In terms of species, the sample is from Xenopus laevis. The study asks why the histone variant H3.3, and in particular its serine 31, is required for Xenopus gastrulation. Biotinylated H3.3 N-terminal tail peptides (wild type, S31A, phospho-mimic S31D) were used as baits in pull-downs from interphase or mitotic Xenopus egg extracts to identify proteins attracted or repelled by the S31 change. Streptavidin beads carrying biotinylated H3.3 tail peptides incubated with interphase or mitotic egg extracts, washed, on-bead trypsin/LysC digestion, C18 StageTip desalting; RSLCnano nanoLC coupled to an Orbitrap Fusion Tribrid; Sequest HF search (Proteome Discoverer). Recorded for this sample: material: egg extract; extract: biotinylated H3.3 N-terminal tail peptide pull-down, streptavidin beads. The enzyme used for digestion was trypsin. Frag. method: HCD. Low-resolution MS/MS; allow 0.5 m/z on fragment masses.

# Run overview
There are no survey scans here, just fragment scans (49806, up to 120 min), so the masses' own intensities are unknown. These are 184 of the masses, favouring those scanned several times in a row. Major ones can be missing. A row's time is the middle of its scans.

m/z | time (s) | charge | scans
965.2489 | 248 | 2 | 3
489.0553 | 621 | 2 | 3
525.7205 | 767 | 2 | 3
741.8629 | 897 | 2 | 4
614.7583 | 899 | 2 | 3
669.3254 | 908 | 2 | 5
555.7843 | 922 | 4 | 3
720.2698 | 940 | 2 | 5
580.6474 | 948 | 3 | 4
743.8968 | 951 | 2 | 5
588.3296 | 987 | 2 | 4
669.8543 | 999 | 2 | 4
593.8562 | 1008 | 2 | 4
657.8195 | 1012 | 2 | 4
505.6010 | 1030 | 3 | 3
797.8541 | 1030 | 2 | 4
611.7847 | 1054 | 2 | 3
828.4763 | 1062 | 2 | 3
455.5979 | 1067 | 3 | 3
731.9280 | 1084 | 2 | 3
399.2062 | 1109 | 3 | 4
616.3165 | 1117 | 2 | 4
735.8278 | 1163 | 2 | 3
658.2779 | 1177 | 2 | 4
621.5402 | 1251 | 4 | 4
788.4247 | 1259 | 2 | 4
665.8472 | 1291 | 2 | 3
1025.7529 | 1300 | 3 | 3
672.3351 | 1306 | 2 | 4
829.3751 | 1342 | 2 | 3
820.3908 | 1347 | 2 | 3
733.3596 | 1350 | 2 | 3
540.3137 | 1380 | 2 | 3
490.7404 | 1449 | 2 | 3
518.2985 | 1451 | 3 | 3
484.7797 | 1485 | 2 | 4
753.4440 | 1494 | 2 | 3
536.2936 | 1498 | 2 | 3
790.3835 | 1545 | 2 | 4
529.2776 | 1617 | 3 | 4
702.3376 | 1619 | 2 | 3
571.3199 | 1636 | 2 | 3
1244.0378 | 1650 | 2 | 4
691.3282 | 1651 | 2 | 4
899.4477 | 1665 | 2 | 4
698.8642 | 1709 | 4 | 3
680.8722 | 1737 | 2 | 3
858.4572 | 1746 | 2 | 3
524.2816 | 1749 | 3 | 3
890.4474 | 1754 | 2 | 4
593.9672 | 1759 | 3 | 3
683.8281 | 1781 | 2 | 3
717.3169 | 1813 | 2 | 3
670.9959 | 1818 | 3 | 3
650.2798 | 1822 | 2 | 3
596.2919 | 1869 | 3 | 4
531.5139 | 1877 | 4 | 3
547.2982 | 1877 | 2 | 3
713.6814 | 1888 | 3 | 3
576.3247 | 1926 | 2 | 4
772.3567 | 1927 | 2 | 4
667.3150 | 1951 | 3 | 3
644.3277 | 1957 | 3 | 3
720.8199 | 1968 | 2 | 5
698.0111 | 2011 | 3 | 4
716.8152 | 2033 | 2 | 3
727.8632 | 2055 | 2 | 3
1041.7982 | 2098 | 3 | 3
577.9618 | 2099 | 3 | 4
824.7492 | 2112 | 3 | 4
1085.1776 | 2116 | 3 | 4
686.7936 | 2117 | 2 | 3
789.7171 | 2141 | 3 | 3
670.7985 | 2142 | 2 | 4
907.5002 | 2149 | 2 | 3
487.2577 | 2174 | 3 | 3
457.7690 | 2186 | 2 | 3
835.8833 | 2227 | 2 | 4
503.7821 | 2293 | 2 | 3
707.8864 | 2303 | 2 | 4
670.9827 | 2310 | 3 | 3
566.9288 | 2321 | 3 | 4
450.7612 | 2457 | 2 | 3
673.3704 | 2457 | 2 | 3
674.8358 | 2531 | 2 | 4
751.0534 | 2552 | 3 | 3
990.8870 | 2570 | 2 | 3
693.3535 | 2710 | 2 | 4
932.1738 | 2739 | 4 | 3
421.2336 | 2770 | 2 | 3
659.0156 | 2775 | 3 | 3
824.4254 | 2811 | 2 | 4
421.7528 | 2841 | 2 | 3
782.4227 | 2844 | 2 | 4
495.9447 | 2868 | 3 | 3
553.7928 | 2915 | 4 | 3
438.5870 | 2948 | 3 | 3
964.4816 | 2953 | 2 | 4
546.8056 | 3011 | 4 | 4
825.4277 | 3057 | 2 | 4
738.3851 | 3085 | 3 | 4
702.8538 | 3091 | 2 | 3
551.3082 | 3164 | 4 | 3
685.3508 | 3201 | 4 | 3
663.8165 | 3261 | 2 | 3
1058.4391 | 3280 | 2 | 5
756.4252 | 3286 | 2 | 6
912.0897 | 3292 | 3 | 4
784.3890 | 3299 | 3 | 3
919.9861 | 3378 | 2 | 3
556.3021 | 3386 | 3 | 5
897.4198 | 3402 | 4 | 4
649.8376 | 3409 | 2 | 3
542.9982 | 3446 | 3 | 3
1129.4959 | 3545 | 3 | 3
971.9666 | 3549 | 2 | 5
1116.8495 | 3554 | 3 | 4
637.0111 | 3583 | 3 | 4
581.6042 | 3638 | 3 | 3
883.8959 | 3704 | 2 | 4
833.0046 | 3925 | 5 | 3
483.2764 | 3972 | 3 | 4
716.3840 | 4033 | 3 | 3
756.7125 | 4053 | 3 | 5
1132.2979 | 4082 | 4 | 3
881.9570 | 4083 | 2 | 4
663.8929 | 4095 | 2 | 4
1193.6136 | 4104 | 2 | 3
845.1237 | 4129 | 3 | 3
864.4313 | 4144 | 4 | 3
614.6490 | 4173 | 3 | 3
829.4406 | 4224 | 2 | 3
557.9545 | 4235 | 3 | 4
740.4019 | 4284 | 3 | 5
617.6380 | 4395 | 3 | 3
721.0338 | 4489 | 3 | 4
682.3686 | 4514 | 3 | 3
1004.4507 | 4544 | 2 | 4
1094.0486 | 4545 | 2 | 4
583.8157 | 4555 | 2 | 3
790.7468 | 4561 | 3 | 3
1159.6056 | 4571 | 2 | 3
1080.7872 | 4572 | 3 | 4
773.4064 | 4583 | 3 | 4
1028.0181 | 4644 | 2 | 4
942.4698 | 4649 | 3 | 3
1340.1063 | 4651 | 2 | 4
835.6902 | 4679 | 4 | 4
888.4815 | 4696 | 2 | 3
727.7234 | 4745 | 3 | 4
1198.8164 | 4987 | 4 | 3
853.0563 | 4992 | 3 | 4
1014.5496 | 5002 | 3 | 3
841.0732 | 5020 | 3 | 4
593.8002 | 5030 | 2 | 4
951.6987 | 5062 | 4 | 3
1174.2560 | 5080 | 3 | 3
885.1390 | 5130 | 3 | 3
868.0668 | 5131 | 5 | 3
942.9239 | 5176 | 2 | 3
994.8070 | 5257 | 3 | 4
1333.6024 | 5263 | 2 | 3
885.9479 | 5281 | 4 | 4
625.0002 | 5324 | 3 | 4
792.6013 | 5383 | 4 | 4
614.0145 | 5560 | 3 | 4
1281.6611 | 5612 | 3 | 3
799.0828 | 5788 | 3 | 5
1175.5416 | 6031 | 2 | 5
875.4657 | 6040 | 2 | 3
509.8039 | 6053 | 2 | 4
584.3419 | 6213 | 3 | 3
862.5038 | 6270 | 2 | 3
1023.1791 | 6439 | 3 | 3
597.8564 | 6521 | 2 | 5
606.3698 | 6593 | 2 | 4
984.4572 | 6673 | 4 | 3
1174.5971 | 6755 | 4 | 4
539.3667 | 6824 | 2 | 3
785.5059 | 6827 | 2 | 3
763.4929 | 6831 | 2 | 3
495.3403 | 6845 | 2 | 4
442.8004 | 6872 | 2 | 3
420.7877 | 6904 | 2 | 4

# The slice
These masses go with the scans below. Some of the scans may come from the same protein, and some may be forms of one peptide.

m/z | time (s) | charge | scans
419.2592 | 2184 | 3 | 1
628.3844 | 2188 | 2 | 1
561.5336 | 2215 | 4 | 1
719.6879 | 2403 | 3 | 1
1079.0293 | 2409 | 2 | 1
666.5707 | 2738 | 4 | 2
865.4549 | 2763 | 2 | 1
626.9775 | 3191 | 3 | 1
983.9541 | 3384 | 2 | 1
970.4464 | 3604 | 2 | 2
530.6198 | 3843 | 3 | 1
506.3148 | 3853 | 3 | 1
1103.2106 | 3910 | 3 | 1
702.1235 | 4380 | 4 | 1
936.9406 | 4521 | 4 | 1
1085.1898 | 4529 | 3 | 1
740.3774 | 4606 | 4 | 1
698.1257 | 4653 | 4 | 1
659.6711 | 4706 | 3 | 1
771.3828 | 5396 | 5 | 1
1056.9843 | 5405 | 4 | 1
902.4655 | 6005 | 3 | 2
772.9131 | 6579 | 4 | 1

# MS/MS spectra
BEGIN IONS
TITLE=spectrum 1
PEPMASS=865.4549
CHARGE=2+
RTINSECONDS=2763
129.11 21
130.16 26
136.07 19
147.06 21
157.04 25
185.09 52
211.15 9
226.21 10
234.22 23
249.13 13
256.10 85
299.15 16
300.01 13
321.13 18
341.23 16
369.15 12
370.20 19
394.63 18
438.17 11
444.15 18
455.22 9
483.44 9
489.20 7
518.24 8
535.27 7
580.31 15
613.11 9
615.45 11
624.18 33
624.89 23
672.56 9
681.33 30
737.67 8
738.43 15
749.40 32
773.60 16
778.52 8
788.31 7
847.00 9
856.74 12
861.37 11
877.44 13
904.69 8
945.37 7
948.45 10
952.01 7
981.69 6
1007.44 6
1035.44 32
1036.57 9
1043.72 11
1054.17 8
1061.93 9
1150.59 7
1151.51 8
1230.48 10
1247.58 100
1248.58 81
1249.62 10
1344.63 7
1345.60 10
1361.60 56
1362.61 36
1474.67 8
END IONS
Best hit: AIAINPDSAQPYKWR, probability 99%
From: MGC78939 protein (st13.S, Q6DEC8)
Ion assignments: Y immonium at 136.07, y1-H2O or a2 at 157.04, b2 at 185.09, b3 at 256.10, a4 at 341.23, b4 at 369.15, a5 at 455.22, y3 at 489.20, y8++ at 518.24, b6 at 580.31, y10-H2O++ at 615.45, y10++ at 624.18, y11++ at 681.33, y12++ at 737.67, y5 at 749.40, y13++ at 773.60, b14++ at 778.52, p-H2O++ at 856.74, y6 at 877.44, y7 at 948.45, y8 at 1035.44, y8 isotope at 1036.57, y9 at 1150.59, y10-NH3 at 1230.48, y10 at 1247.58, y10 isotope at 1248.58, y11-NH3 at 1344.63, y11 at 1361.60, y11 isotope at 1362.61, y12 at 1474.67

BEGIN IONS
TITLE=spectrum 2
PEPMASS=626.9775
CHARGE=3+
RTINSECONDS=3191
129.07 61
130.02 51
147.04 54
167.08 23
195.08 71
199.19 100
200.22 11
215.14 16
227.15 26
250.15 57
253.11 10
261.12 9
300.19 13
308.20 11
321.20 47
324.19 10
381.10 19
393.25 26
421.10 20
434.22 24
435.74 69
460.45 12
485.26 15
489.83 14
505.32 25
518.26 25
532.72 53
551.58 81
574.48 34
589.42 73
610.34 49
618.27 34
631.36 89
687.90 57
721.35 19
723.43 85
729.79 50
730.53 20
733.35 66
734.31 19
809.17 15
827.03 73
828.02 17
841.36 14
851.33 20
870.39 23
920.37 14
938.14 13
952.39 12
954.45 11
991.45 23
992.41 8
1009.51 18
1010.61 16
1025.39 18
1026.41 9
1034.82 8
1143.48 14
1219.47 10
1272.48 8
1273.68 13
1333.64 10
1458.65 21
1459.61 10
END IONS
Best hit: LLGHWEDSAHDLAIACK, probability 99%
From: MGC78939 protein (st13.S, Q6DEC8)
Ion assignments: y1-H2O at 129.07, y1 at 147.04, a2 at 199.19, b2 at 227.15, y2 at 250.15, y5++ at 253.11, y3 at 321.20, a4 at 393.25, b4 at 421.10, y4 at 434.22, y8++ at 435.74, y5 or b9++ at 505.32, y14+++ at 532.72, y15+++ at 551.58, y16+++ or b5-H2O at 589.42, y6 at 618.27, b11++ at 631.36, b12++ at 687.90, b13++ at 723.43, y13++ at 729.79, y7 at 733.35, y7 isotope at 734.31, y15++ at 827.03, b7 at 851.33, y8 at 870.39, b8-H2O at 920.37, b9-H2O at 991.45, b9-H2O isotope at 992.41, b9 at 1009.51, y11 at 1143.48, y12 at 1272.48, y13 at 1458.65, y13 isotope at 1459.61

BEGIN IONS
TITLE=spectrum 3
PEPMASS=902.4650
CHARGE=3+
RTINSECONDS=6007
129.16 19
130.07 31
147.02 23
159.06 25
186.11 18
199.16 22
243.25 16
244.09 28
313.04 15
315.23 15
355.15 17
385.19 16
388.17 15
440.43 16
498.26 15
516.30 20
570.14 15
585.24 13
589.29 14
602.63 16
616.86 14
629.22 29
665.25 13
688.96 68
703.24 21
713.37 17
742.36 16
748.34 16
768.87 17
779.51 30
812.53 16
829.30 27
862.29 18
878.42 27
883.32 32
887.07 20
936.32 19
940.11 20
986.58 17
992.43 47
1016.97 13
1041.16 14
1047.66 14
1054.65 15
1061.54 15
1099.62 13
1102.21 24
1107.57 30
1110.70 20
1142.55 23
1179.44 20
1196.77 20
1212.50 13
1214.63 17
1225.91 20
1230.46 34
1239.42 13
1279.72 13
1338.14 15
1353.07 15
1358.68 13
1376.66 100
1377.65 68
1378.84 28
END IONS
Best hit: ANTNSLEVSWGAVPTADSYLLQLQK, probability 99%
From: Host cell factor 1 (hcfc1.S, Q640G9)
Ion assignments: y1 at 147.02, W immonium at 159.06, b2 at 186.11, y5++ at 315.23, y3 at 388.17, y4 at 516.30, y5 at 629.22, b13++ at 665.25, y12++ at 688.96, y6 at 742.36, b8 at 829.30, y8 at 992.43, y9 at 1107.57, b12-H2O at 1212.50, b12 at 1230.46, y11 at 1279.72, y12-H2O at 1358.68, y12 at 1376.66, y12 isotope at 1377.65

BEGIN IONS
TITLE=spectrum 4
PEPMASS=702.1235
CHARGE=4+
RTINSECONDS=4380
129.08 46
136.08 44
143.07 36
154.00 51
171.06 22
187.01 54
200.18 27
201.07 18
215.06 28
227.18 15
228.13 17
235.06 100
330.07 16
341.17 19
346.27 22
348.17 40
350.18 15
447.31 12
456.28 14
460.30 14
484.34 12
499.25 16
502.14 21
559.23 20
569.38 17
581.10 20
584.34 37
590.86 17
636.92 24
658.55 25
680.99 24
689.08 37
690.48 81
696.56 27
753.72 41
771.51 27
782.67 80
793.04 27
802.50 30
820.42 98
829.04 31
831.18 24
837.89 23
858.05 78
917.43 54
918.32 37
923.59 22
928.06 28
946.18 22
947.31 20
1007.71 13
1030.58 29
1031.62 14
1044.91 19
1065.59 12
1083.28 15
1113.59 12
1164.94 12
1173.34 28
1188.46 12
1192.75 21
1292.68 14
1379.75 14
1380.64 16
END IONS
Best hit: SM[Oxidation]LLSAVGGREVPIPDHIDIYHLTR, probability 99%
From: ATP-binding cassette sub-family F member 2 (abcf2.S, A0A8J0SYL0)
Ion assignments: Y immonium at 136.08, b2 at 235.06, b3-H2O at 330.07, b3 at 348.17, b11++ at 559.23, y9++ at 584.34, y11++ at 690.48, y21+++ at 782.67, y6 at 802.50, b16++ or y22+++ at 820.42, y23+++ at 858.05, y7 at 917.43, y7 isotope at 918.32, y8 at 1030.58, y8 isotope at 1031.62, y18++ at 1044.91, y21++ at 1173.34, y11 at 1379.75

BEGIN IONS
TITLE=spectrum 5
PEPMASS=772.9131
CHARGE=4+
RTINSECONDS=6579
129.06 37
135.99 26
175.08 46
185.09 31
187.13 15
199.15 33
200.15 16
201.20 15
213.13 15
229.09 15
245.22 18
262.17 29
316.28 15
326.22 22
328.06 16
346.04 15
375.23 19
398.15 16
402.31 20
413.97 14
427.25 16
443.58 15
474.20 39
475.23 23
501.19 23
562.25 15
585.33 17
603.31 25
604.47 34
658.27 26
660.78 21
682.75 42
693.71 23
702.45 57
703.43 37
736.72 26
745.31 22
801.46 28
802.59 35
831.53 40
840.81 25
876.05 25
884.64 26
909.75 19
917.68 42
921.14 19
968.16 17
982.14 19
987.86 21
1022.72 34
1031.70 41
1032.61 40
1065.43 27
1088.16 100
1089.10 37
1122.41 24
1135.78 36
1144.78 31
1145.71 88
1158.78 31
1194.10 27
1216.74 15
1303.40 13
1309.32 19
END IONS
Best hit: ESFNNASREELIDRLEGTLIVVEVLSR, probability 90%
From: Sperm-associated antigen 5 (spag5.L, A0A1L8HD59)
Ion assignments: y1 at 175.08, y2 at 262.17, b3-H2O at 346.04, y3 at 375.23, y4 at 474.20, y5-H2O at 585.33, y5 at 603.31, y6 at 702.45, y7 at 801.46, b14++ at 831.53, b18++ at 1031.70, b19++ at 1088.16, b20-H2O++ at 1135.78, b20++ at 1144.78, b21++ at 1194.10

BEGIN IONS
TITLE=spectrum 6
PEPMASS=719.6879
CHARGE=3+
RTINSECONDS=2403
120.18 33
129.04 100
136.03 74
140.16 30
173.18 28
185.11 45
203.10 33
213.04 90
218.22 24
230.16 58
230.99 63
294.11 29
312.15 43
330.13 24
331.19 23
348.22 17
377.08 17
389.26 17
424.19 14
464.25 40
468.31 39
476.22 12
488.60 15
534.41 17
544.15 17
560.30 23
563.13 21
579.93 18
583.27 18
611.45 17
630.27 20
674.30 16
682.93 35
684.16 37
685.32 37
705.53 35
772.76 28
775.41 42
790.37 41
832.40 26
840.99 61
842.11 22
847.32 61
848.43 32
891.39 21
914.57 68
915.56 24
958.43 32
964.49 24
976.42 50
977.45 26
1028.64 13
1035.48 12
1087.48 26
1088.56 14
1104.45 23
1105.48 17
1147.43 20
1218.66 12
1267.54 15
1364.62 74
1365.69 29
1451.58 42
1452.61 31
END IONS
Best hit: ETVFTKSPYQEYTDHLAK, probability 99%
From: Small ribosomal subunit protein uS5 (rps2.S, A0A1L8EQX4)
Ion assignments: F immonium at 120.18, y1-H2O at 129.04, Y immonium at 136.03, a2 at 203.10, b2-H2O at 213.04, b2 at 230.99, b3 at 330.13, y3 at 331.19, y7++ at 424.19, y4 at 468.31, y8++ at 488.60, y9-NH3++ or y9-H2O++ at 544.15, y5 at 583.27, y11++ at 682.93, y6 at 684.16, y13++ at 790.37, y14++ at 840.99, y7 at 847.32, y7 isotope at 848.43, y15++ at 914.57, y8 at 976.42, y8 isotope at 977.45, b9-H2O at 1035.48, y9 at 1104.45, y9 isotope at 1105.48, y10 at 1267.54, y11 at 1364.62, y11 isotope at 1365.69, y12 at 1451.58, y12 isotope at 1452.61

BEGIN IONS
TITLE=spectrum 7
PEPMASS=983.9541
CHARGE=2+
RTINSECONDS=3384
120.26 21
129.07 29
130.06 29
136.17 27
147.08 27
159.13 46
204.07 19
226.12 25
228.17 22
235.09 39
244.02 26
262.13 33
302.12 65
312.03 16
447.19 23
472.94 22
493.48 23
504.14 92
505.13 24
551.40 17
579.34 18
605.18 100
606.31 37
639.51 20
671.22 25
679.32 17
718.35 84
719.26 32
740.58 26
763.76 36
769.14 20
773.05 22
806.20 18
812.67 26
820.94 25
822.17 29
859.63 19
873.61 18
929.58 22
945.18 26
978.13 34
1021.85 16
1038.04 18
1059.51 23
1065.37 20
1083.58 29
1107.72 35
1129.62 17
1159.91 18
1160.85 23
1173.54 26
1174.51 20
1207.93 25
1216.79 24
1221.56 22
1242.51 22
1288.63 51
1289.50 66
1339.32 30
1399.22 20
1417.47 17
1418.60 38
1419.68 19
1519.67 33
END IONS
Best hit: SVDFTEDNNNLLTGGQDK, probability 99%
From: a variant or close relative of Serine-threonine kinase receptor-associated protein (XELAEV_18016577mg, A0A974HS18)
Ion assignments: y1-H2O at 129.07, y1-NH3 at 130.06, y1 at 147.08, a2 at 159.13, y2 at 262.13, b3 at 302.12, y4 at 447.19, y5 at 504.14, y5 isotope at 505.13, y6 at 605.18, y6 isotope at 606.31, b6 at 679.32, y7 at 718.35, y7 isotope at 719.26, y10 at 1059.51, y11 at 1173.54, y11 isotope at 1174.51, a11 at 1221.56, y12 at 1288.63

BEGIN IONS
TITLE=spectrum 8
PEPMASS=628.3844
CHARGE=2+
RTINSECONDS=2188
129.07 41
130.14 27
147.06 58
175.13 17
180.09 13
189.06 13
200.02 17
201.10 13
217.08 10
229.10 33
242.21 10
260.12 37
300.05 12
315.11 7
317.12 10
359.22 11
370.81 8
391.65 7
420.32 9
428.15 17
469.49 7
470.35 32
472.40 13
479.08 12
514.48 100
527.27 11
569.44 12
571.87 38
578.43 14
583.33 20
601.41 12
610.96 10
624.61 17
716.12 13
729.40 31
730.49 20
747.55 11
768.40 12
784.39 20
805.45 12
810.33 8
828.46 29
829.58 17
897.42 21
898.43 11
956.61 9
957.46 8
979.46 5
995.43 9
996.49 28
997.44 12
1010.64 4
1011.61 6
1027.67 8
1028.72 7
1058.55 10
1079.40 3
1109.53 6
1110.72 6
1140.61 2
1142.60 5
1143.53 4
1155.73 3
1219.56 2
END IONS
Best hit: LDAQVKEIVLK, probability 99%
From: Dolichyl-diphosphooligosaccharide--protein glycosyltransferase subunit 1 (rpn1.L, Q7ZXV2)
Ion assignments: y1-H2O at 129.07, y1 at 147.06, b2 at 229.10, y2-H2O at 242.21, y2 at 260.12, b3 at 300.05, y3 at 359.22, b4 at 428.15, y4 at 472.40, y9++ at 514.48, b5 at 527.27, y10++ at 571.87, y5-H2O at 583.33, y5 at 601.41, y6 at 729.40, b7 at 784.39, y7 at 828.46, y7 isotope at 829.58, b8 at 897.42, b8 isotope at 898.43, y8 at 956.61, b9-NH3 at 979.46, b9 at 996.49, b9 isotope at 997.44, y9-NH3 at 1010.64, y9 at 1027.67, y9 isotope at 1028.72, b10 at 1109.53, y10 at 1142.60, y10 isotope at 1143.53

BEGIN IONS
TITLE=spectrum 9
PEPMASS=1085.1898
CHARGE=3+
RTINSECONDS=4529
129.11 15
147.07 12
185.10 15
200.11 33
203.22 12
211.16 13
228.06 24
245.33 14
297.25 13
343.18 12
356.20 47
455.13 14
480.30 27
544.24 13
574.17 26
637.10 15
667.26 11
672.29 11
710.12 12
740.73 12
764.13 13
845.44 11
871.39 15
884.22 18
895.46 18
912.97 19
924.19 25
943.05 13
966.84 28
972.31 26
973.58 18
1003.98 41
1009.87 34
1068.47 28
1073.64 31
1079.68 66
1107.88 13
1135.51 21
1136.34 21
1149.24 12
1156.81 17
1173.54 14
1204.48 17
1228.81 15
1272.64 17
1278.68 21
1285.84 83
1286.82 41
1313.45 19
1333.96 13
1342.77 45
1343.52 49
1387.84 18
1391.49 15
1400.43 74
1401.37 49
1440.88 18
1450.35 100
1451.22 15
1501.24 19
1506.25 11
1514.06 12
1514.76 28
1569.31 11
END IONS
Best hit: NLQVDNPYEINRAPDELHYTYLDTFGR, probability 99%
From: Dolichyl-diphosphooligosaccharide--protein glycosyltransferase subunit 1 (rpn1.L, Q7ZXV2)
Ion assignments: a2 at 200.11, b2-NH3 at 211.16, b2 at 228.06, b3 at 356.20, b4 at 455.13, y4 at 480.30, y13+++ at 544.24, y10++ at 637.10, b6-NH3 at 667.26, y7 at 871.39, y22+++ at 895.46, y24+++ at 966.84, y25+++ at 1009.87, b9 at 1073.64, y9 at 1135.51, y10 at 1272.64, y21++ at 1285.84, y22++ at 1342.77, b23++ at 1387.84, y23++ at 1400.43, y24-H2O++ at 1440.88, y25++ at 1514.06, y12 at 1514.76

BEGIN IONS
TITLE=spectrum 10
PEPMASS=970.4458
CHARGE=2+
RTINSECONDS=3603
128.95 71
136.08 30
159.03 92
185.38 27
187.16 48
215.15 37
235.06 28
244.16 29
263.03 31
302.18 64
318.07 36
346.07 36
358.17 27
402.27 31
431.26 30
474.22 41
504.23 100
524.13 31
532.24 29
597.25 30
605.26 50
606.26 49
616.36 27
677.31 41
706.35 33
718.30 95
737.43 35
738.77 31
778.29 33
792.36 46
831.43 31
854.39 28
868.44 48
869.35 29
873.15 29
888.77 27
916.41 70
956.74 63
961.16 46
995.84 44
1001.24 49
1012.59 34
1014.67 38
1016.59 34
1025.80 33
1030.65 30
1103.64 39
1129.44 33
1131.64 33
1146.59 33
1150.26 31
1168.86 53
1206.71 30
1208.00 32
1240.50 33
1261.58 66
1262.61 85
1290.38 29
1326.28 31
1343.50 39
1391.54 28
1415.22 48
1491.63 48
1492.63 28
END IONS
Best hit: SVDFTEDSNNLLTGGQDK, probability 99%
From: Serine-threonine kinase receptor-associated protein (XELAEV_18016577mg, A0A974HS18)
Ion assignments: a2 at 159.03, b2 at 187.16, y2-H2O at 244.16, b3 at 302.18, b4-H2O at 431.26, y5 at 504.23, b5-H2O at 532.24, y6 at 605.26, y7 at 718.30, y8 at 831.43, p-H2O++ at 961.16, y11 at 1146.59, y12 at 1261.58, y14 at 1491.63, y14 isotope at 1492.63

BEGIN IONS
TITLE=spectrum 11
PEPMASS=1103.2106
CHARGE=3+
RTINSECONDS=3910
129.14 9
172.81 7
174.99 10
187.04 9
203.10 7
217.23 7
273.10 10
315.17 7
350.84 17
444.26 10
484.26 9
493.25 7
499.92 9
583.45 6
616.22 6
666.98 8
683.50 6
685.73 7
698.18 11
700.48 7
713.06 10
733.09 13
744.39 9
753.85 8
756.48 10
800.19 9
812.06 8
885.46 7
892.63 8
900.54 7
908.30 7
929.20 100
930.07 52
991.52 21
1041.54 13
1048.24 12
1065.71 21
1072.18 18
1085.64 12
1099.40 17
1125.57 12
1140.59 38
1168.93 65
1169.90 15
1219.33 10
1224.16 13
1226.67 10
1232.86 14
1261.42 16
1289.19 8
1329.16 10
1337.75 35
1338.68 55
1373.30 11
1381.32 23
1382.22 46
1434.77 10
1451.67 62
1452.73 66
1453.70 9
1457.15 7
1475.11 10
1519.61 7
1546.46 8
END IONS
Best hit: unassigned

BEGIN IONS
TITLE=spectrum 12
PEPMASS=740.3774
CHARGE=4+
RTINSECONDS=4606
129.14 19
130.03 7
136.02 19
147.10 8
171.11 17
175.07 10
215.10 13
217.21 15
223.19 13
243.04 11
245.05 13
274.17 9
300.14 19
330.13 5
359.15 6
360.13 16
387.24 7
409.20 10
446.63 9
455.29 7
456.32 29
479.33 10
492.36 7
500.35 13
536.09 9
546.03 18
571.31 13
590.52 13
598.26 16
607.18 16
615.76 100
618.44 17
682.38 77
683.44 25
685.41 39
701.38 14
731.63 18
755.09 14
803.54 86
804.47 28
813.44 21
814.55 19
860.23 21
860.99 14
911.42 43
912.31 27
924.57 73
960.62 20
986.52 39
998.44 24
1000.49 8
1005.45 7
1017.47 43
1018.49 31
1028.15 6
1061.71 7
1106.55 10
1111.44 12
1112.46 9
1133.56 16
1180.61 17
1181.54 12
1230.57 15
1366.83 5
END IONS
Best hit: IGRYHQHLTEQLELELSPLEYMMK, probability 99%
From: ATP-binding cassette sub-family F member 2 (abcf2.S, A0A8J0SYL0)
Ion assignments: y1-H2O at 129.14, Y immonium at 136.02, y1 at 147.10, b2 at 171.11, y3 at 409.20, b7++ at 446.63, y7++ at 456.32, b13+++ at 536.09, b10++ at 618.44, b11++ at 682.38, y5 at 701.38, b13++ at 803.54, b14++ at 860.23, y7 at 911.42, y7 isotope at 912.31, b15++ at 924.57, y8 at 998.44, b8 at 1005.45, b9 at 1106.55, y9 at 1111.44, y9 isotope at 1112.46

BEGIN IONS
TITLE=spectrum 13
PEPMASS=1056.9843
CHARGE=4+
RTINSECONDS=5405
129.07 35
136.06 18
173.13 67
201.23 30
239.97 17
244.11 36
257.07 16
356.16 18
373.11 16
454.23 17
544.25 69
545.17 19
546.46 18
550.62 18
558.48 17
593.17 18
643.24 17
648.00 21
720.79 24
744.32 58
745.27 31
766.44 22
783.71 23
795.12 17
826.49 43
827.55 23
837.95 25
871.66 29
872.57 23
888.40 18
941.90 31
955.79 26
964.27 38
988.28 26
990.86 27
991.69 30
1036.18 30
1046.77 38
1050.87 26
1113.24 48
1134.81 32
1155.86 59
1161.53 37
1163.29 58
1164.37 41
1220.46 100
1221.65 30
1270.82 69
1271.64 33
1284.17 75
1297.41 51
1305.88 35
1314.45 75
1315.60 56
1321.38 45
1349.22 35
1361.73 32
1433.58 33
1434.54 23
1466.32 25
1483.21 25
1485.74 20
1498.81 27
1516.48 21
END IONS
Best hit: KDNEDAAPEELEQQSTNGSSLAEVDEVTRQMEEFELR picked at isotope +1, probability 50%; alternatively KDNEDAAPEELEQQSTN[Deamidated]GSSLAEVDEVTRQMEEFELR, probability 30%
A deamidated peptide is hard to tell from a heavier isotope of the unmodified one.
From: ATP-binding cassette sub-family F member 2 (abcf2.S, A0A8J0SYL0), if the peptide is right
Ion assignments, taking the likeliest candidate: b2 at 244.11, b7++ at 373.11, b10++ at 550.62, b7 at 744.32, b7 isotope at 745.27, y15++ or y25-H2O+++ at 955.79, y19++ at 1134.81, y20++ at 1163.29, y21++ at 1220.46, y22++ at 1270.82, y23++ at 1314.45

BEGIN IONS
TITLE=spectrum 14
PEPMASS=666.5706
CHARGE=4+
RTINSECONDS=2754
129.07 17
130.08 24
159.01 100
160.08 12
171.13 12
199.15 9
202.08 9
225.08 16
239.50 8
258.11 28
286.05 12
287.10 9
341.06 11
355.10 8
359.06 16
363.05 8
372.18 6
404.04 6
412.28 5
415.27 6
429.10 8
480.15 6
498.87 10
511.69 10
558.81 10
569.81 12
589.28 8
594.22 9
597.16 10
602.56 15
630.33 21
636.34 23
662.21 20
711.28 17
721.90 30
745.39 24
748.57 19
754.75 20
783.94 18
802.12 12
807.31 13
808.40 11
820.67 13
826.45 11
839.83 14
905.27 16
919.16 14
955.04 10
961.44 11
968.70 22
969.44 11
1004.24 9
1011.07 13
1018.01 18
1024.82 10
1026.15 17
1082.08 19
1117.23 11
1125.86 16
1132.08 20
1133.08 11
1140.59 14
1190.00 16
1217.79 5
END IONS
Best hit: unassigned

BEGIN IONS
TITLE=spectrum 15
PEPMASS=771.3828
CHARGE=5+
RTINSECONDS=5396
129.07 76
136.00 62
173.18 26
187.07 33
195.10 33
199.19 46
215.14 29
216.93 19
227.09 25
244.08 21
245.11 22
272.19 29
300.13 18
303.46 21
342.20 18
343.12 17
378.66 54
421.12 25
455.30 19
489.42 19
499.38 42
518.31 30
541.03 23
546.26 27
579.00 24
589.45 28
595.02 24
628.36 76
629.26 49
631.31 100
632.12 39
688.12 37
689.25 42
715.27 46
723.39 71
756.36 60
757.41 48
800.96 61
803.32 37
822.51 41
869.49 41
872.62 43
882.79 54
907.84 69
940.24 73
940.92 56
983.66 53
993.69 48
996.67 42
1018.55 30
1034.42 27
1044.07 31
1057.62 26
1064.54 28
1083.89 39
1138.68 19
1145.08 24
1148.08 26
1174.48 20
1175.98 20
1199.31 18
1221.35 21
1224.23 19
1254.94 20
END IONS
Best hit: LLGHWEDSAHDLAIACKLDYDEDASTLLKEVQPR picked at isotope +1, probability 75%
From: MGC78939 protein (st13.S, Q6DEC8), if the peptide is right
Ion assignments: Y immonium at 136.00, a2 at 199.19, b2 at 227.09, y2 at 272.19, b4 at 421.12, y4 at 499.38, b5-H2O at 589.45, y5 at 628.36, b11++ at 631.31, b12++ at 688.12, b13++ at 723.39, y6 at 756.36, y14++ at 800.96, y21+++ at 803.32, y7 at 869.49, y16++ at 940.24, y17++ at 996.67, y9 at 1083.89, y20-H2O++ or y30-H2O+++ at 1138.68

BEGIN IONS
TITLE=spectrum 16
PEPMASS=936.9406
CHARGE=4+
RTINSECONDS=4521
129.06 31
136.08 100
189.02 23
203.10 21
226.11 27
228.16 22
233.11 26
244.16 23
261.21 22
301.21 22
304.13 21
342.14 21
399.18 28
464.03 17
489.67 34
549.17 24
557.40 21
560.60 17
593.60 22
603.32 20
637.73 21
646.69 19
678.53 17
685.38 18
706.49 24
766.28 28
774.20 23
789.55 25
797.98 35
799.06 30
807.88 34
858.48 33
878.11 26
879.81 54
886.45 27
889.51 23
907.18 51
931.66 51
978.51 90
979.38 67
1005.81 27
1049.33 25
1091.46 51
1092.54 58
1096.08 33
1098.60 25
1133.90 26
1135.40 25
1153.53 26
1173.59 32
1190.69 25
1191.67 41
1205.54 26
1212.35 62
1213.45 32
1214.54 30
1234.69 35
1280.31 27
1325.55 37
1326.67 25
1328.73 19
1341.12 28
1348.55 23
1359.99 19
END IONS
Best hit: ATNMMVTHYYLPADDSVNDDDSVVLPDYSQLKK, probability 90%
From: Host cell factor 1 (hcfc1.S, Q640G9)
Ion assignments: y1-H2O at 129.06, Y immonium at 136.08, y8++ at 489.67, b5 at 549.17, y5 at 603.32, y6 at 766.28, y8 at 978.51, y8 isotope at 979.38, b9 at 1049.33, y9 at 1091.46, y10 at 1190.69, y31+++ at 1191.67, b10 at 1212.35, b10 isotope at 1213.45, b11 at 1325.55, b11 isotope at 1326.67, y24++ at 1348.55

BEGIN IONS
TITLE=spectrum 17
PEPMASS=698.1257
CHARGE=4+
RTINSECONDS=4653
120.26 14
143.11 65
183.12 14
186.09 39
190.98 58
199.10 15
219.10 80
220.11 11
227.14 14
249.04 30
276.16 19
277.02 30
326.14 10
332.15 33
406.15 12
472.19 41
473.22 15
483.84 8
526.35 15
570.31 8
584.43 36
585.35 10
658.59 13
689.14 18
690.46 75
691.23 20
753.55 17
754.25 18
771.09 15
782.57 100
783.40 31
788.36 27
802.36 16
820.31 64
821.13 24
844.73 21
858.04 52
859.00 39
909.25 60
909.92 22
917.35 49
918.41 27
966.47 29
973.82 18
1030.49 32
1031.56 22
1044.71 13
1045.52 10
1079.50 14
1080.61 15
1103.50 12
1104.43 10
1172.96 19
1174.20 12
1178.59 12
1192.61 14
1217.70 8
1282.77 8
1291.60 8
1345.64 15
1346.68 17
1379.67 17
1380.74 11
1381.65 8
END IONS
Against scan 4, this peptide measures about 15.99 Da lighter. Shared peaks include that scan's y8, y9++, y11, y11++, y18++, y21++, y21+++ and y23+++. Moved by the same mass: that scan's b2 to 219.10, b3 to 332.15.
Best hit: SMLLSAVGGREVPIPDHIDIYHLTR, probability 99%
From: ATP-binding cassette sub-family F member 2 (abcf2.S, A0A8J0SYL0)
Ion assignments: a2 at 190.98, b2 at 219.10, y2 at 276.16, b3 at 332.15, y4 at 526.35, y9++ at 584.43, y5 at 689.14, y11++ at 690.46, y20+++ at 753.55, b15++ at 754.25, y21+++ at 782.57, a9 at 788.36, y6 at 802.36, y22+++ at 820.31, y14++ at 844.73, y23+++ at 858.04, y15++ at 909.25, y7 at 917.35, y7 isotope at 918.41, y8 at 1030.49, y8 isotope at 1031.56, y18++ at 1044.71, y21++ at 1172.96, y10 at 1282.77, y11 at 1379.67, y11 isotope at 1380.74

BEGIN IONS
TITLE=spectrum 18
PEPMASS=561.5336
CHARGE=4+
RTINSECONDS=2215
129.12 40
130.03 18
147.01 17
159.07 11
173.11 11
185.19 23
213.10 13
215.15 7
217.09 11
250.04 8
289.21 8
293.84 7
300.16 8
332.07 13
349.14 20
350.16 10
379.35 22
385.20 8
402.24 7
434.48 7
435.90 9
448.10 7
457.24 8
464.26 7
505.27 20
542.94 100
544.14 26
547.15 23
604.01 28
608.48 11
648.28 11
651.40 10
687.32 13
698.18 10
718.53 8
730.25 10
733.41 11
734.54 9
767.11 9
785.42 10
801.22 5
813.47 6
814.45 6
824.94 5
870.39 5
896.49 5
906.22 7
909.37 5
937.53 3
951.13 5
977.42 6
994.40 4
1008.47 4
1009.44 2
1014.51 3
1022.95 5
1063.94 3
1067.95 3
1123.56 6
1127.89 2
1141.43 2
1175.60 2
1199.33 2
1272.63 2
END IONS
Compared with scan 2, the neutral mass is about 364.19 Da heavier. The peaks in common include that scan's y1, y2, y7, y8, y8++, y12 and y13++. Moved by the same mass, divided by the ion's charge: that scan's b4 to 785.42 (b7 here), b11++ to 813.47 (b14++ here).
Best hit: AHRLLGHWEDSAHDLAIACK, probability 99%
From: MGC78939 protein (st13.S, Q6DEC8)
Ion assignments: y1-H2O at 129.12, y1 at 147.01, W immonium at 159.07, y2 at 250.04, y8++ at 435.90, y5 at 505.27, b14+++ at 542.94, b16+++ at 604.01, b10++ at 608.48, b6 at 648.28, b12++ at 687.32, y13++ at 730.25, y7 at 733.41, b7 at 785.42, b14++ at 813.47, y8 at 870.39, b16-H2O++ at 896.49, y12 at 1272.63

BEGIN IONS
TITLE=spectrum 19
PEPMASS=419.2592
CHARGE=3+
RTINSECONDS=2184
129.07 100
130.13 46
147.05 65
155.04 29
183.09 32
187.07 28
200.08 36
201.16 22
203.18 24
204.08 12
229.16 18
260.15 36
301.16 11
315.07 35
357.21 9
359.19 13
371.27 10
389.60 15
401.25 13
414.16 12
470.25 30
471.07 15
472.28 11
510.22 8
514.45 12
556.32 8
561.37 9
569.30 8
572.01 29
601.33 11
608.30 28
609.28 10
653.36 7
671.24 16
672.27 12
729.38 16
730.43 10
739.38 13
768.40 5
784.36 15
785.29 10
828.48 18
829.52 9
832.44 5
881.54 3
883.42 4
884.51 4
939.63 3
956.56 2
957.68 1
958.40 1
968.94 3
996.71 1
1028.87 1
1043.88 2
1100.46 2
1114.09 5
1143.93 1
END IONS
Same neutral mass as scan 8, in a different charge state and at about the same time. Shared peaks include that scan's y3, y4, y5, y6, y7, y8, y9++ and y10++.
Best hit: LDAQVKEIVLK, probability 99%
From: Dolichyl-diphosphooligosaccharide--protein glycosyltransferase subunit 1 (rpn1.L, Q7ZXV2)
Ion assignments: y1-H2O at 129.07, y1 at 147.05, b2 at 229.16, y2 at 260.15, y5++ at 301.16, y3 at 359.19, y8-H2O++ or y8-NH3++ at 470.25, y4 at 472.28, b5-NH3 at 510.22, y9++ at 514.45, y10++ at 572.01, y5 at 601.33, y6 at 729.38, y6 isotope at 730.43, b7 at 784.36, b7 isotope at 785.29, y7 at 828.48, y7 isotope at 829.52, y8-NH3 at 939.63, y8 at 956.56

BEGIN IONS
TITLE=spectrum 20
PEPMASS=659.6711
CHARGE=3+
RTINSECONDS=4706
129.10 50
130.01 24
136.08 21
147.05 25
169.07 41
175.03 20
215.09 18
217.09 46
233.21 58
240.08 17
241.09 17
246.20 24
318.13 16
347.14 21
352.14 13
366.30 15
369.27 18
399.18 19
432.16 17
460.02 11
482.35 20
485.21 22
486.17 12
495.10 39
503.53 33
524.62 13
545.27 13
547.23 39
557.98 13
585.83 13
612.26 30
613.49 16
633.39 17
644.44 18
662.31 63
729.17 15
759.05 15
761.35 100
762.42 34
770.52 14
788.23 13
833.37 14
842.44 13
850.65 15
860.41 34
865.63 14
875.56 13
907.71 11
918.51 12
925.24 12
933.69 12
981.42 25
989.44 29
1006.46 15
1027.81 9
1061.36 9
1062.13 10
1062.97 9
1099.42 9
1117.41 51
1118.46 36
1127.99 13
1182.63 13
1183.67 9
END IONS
Best hit: FIDHVFDDQVVDSLTVK, probability 99%
From: Dolichyl-diphosphooligosaccharide--protein glycosyltransferase subunit 1 (rpn1.L, Q7ZXV2)
Ion assignments: y1-H2O at 129.10, y1 at 147.05, a2 at 233.21, y2 at 246.20, y3 at 347.14, a4 at 485.21, b8++ or y9++ at 495.10, y5 at 547.23, b5 at 612.26, y6 at 662.31, y7 at 761.35, y7 isotope at 762.42, y8-H2O at 842.44, y8 at 860.41, b8 at 989.44, b9-H2O at 1099.42, b9 at 1117.41, b9 isotope at 1118.46

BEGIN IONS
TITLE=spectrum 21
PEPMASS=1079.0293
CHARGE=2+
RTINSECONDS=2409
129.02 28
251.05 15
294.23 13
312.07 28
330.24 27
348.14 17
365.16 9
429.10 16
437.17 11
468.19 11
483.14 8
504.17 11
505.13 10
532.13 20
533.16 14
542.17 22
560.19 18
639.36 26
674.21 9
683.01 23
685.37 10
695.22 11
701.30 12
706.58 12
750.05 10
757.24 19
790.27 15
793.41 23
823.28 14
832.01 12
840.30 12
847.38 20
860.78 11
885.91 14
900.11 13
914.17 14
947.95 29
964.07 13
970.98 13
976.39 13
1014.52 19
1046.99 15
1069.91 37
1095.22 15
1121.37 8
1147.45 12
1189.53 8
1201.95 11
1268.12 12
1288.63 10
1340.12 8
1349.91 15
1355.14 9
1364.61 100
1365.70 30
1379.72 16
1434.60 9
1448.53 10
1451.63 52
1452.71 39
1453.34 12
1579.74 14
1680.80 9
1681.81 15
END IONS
The same neutral mass as scan 6, in a different charge state and at about the same time. Shared peaks include that scan's b3, y4, y7, y8, y11, y11++, y12 and y13++.
Best hit: ETVFTKSPYQEYTDHLAK, probability 99%
From: Small ribosomal subunit protein uS5 (rps2.S, A0A1L8EQX4)
Ion assignments: y1-H2O at 129.02, b3-H2O at 312.07, b3 at 330.24, y4 at 468.19, b5-H2O at 560.19, y11++ at 683.01, y13++ at 790.27, b7 at 793.41, y14-H2O++ at 832.01, y7 at 847.38, y16++ at 964.07, y8 at 976.39, y17++ at 1014.52, p-H2O++ at 1069.91, y11 at 1364.61, y11 isotope at 1365.70, y12-NH3 at 1434.60, y12 at 1451.63, y12 isotope at 1452.71, y13 at 1579.74, y14 at 1680.80

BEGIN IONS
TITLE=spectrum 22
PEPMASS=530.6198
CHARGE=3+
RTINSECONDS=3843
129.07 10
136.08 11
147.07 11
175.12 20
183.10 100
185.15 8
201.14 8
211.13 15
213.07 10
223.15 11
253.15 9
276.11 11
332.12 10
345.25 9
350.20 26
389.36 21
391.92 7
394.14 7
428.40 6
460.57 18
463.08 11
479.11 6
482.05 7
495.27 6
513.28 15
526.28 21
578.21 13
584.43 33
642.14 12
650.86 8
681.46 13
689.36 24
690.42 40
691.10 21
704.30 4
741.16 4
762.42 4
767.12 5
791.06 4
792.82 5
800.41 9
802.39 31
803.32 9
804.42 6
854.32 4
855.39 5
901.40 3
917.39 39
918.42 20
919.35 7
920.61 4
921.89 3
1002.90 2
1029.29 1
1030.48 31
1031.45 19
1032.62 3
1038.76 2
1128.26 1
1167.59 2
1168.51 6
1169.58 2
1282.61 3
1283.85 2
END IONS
Relative to scan 17, this peptide measures about 1199.64 Da lighter. The peaks in common include that scan's y4, y5, y6, y7, y8, y9++, y10 and y11++.
Best hit: PIPDHIDIYHLTR, probability 99%
From: ATP-binding cassette sub-family F member 2 (abcf2.S, A0A8J0SYL0)
Ion assignments: Y immonium at 136.08, y1 at 175.12, a2 at 183.10, b2 at 211.13, y2 at 276.11, y5++ at 345.25, y3 at 389.36, y11+++ at 460.57, y4 at 526.28, y9++ at 584.43, y10++ at 642.14, y11-H2O++ at 681.46, y5 at 689.36, y11++ at 690.42, y6 at 802.39, y6 isotope at 803.32, b8 at 901.40, y7 at 917.39, y7 isotope at 918.42, y8 at 1030.48, y8 isotope at 1031.45, y9 at 1167.59, y10 at 1282.61

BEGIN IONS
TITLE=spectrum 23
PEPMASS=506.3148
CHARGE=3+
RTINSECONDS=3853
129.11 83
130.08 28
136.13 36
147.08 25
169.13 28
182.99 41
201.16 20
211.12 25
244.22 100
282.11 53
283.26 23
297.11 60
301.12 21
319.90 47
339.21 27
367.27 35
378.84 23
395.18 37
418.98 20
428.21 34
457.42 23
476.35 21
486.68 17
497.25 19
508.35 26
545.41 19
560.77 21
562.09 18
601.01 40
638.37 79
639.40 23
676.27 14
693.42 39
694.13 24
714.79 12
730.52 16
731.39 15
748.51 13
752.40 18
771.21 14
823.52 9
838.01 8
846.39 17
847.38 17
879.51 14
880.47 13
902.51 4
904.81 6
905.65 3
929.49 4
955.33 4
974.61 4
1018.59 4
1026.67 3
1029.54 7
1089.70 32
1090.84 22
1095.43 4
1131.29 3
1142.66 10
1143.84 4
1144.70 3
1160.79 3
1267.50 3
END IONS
Best hit: MPAQPLKIPIALPK, probability 99%
From: Ubinuclein-2 (ubn2.L, A0A974D4G4)
Ion assignments: y1-H2O at 129.11, y1 at 147.08, a2 at 201.16, b2-H2O at 211.12, y2 at 244.22, b3-H2O at 282.11, y6++ or b6++ at 319.90, y3-H2O at 339.21, b4 or y4 at 428.21, a5 or y9++ at 497.25, y10++ or b10++ at 545.41, y6 or b6 at 638.37, y13++ at 693.42, b8 or y8 at 879.51, y10 at 1089.70, y10 isotope at 1090.84, b11-H2O at 1142.66, b11-H2O isotope at 1143.84, b11 at 1160.79

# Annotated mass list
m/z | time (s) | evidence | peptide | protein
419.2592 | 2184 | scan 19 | LDAQVKEIVLK | rpn1.L
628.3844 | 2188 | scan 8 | LDAQVKEIVLK | rpn1.L
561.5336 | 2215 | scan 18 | AHRLLGHWEDSAHDLAIACK | st13.S
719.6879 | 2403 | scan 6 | ETVFTKSPYQEYTDHLAK | rps2.S
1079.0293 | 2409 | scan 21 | ETVFTKSPYQEYTDHLAK | rps2.S
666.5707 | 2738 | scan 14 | unlabelled | -
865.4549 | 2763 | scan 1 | AIAINPDSAQPYKWR | st13.S
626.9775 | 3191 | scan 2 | LLGHWEDSAHDLAIACK | st13.S
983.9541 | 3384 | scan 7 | SVDFTEDNNNLLTGGQDK | a variant or close relative of Serine-threonine kinase receptor-associated protein (A0A974HS18)
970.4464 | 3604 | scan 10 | SVDFTEDSNNLLTGGQDK | Serine-threonine kinase receptor-associated protein (A0A974HS18)
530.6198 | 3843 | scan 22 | PIPDHIDIYHLTR | abcf2.S
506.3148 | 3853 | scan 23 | MPAQPLKIPIALPK | ubn2.L
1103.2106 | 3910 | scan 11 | unlabelled | -
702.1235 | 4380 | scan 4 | SM[Oxidation]LLSAVGGREVPIPDHIDIYHLTR | abcf2.S
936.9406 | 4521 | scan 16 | ATNMMVTHYYLPADDSVNDDDSVVLPDYSQLKK | hcfc1.S
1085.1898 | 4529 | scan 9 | NLQVDNPYEINRAPDELHYTYLDTFGR | rpn1.L
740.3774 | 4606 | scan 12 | IGRYHQHLTEQLELELSPLEYMMK | abcf2.S
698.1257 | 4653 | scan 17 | SMLLSAVGGREVPIPDHIDIYHLTR | abcf2.S
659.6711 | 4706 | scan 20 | FIDHVFDDQVVDSLTVK | rpn1.L
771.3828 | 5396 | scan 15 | LLGHWEDSAHDLAIACKLDYDEDASTLLKEVQPR picked at isotope +1 (uncertain) | st13.S, if the peptide is right
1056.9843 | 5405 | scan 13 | KDNEDAAPEELEQQSTNGSSLAEVDEVTRQMEEFELR picked at isotope +1 (only a guess) | abcf2.S, if the peptide is right
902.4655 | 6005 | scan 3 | ANTNSLEVSWGAVPTADSYLLQLQK | hcfc1.S
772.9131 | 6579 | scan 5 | ESFNNASREELIDRLEGTLIVVEVLSR | spag5.L

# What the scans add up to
- Scans 1, 2 and 18: 3 peptides of MGC78939 protein (st13.S, Q6DEC8). These scans cover residues 172-186 and 189-208 of its 379 residues. Scan 15 may belong here too.
- Scans 3 and 16: 2 peptides of Host cell factor 1 (hcfc1.S, Q640G9). These scans cover residues 373-397 and 1888-1920 of its 2101 residues.
- Scans 4, 12, 17 and 22: 3 peptides of ATP-binding cassette sub-family F member 2 (abcf2.S, A0A8J0SYL0). These scans cover residues 120-144 and 457-480 of its 614 residues. Scan 13 may belong here too.
- Scans 7 and 10: 2 peptides of Serine-threonine kinase receptor-associated protein (XELAEV_18016577mg, A0A974HS18) or of its close relatives.
- Scans 8, 9, 19 and 20: 3 peptides of Dolichyl-diphosphooligosaccharide--protein glycosyltransferase subunit 1 (rpn1.L, Q7ZXV2). These scans cover residues 343-359, 368-394 and 542-552 of its 595 residues.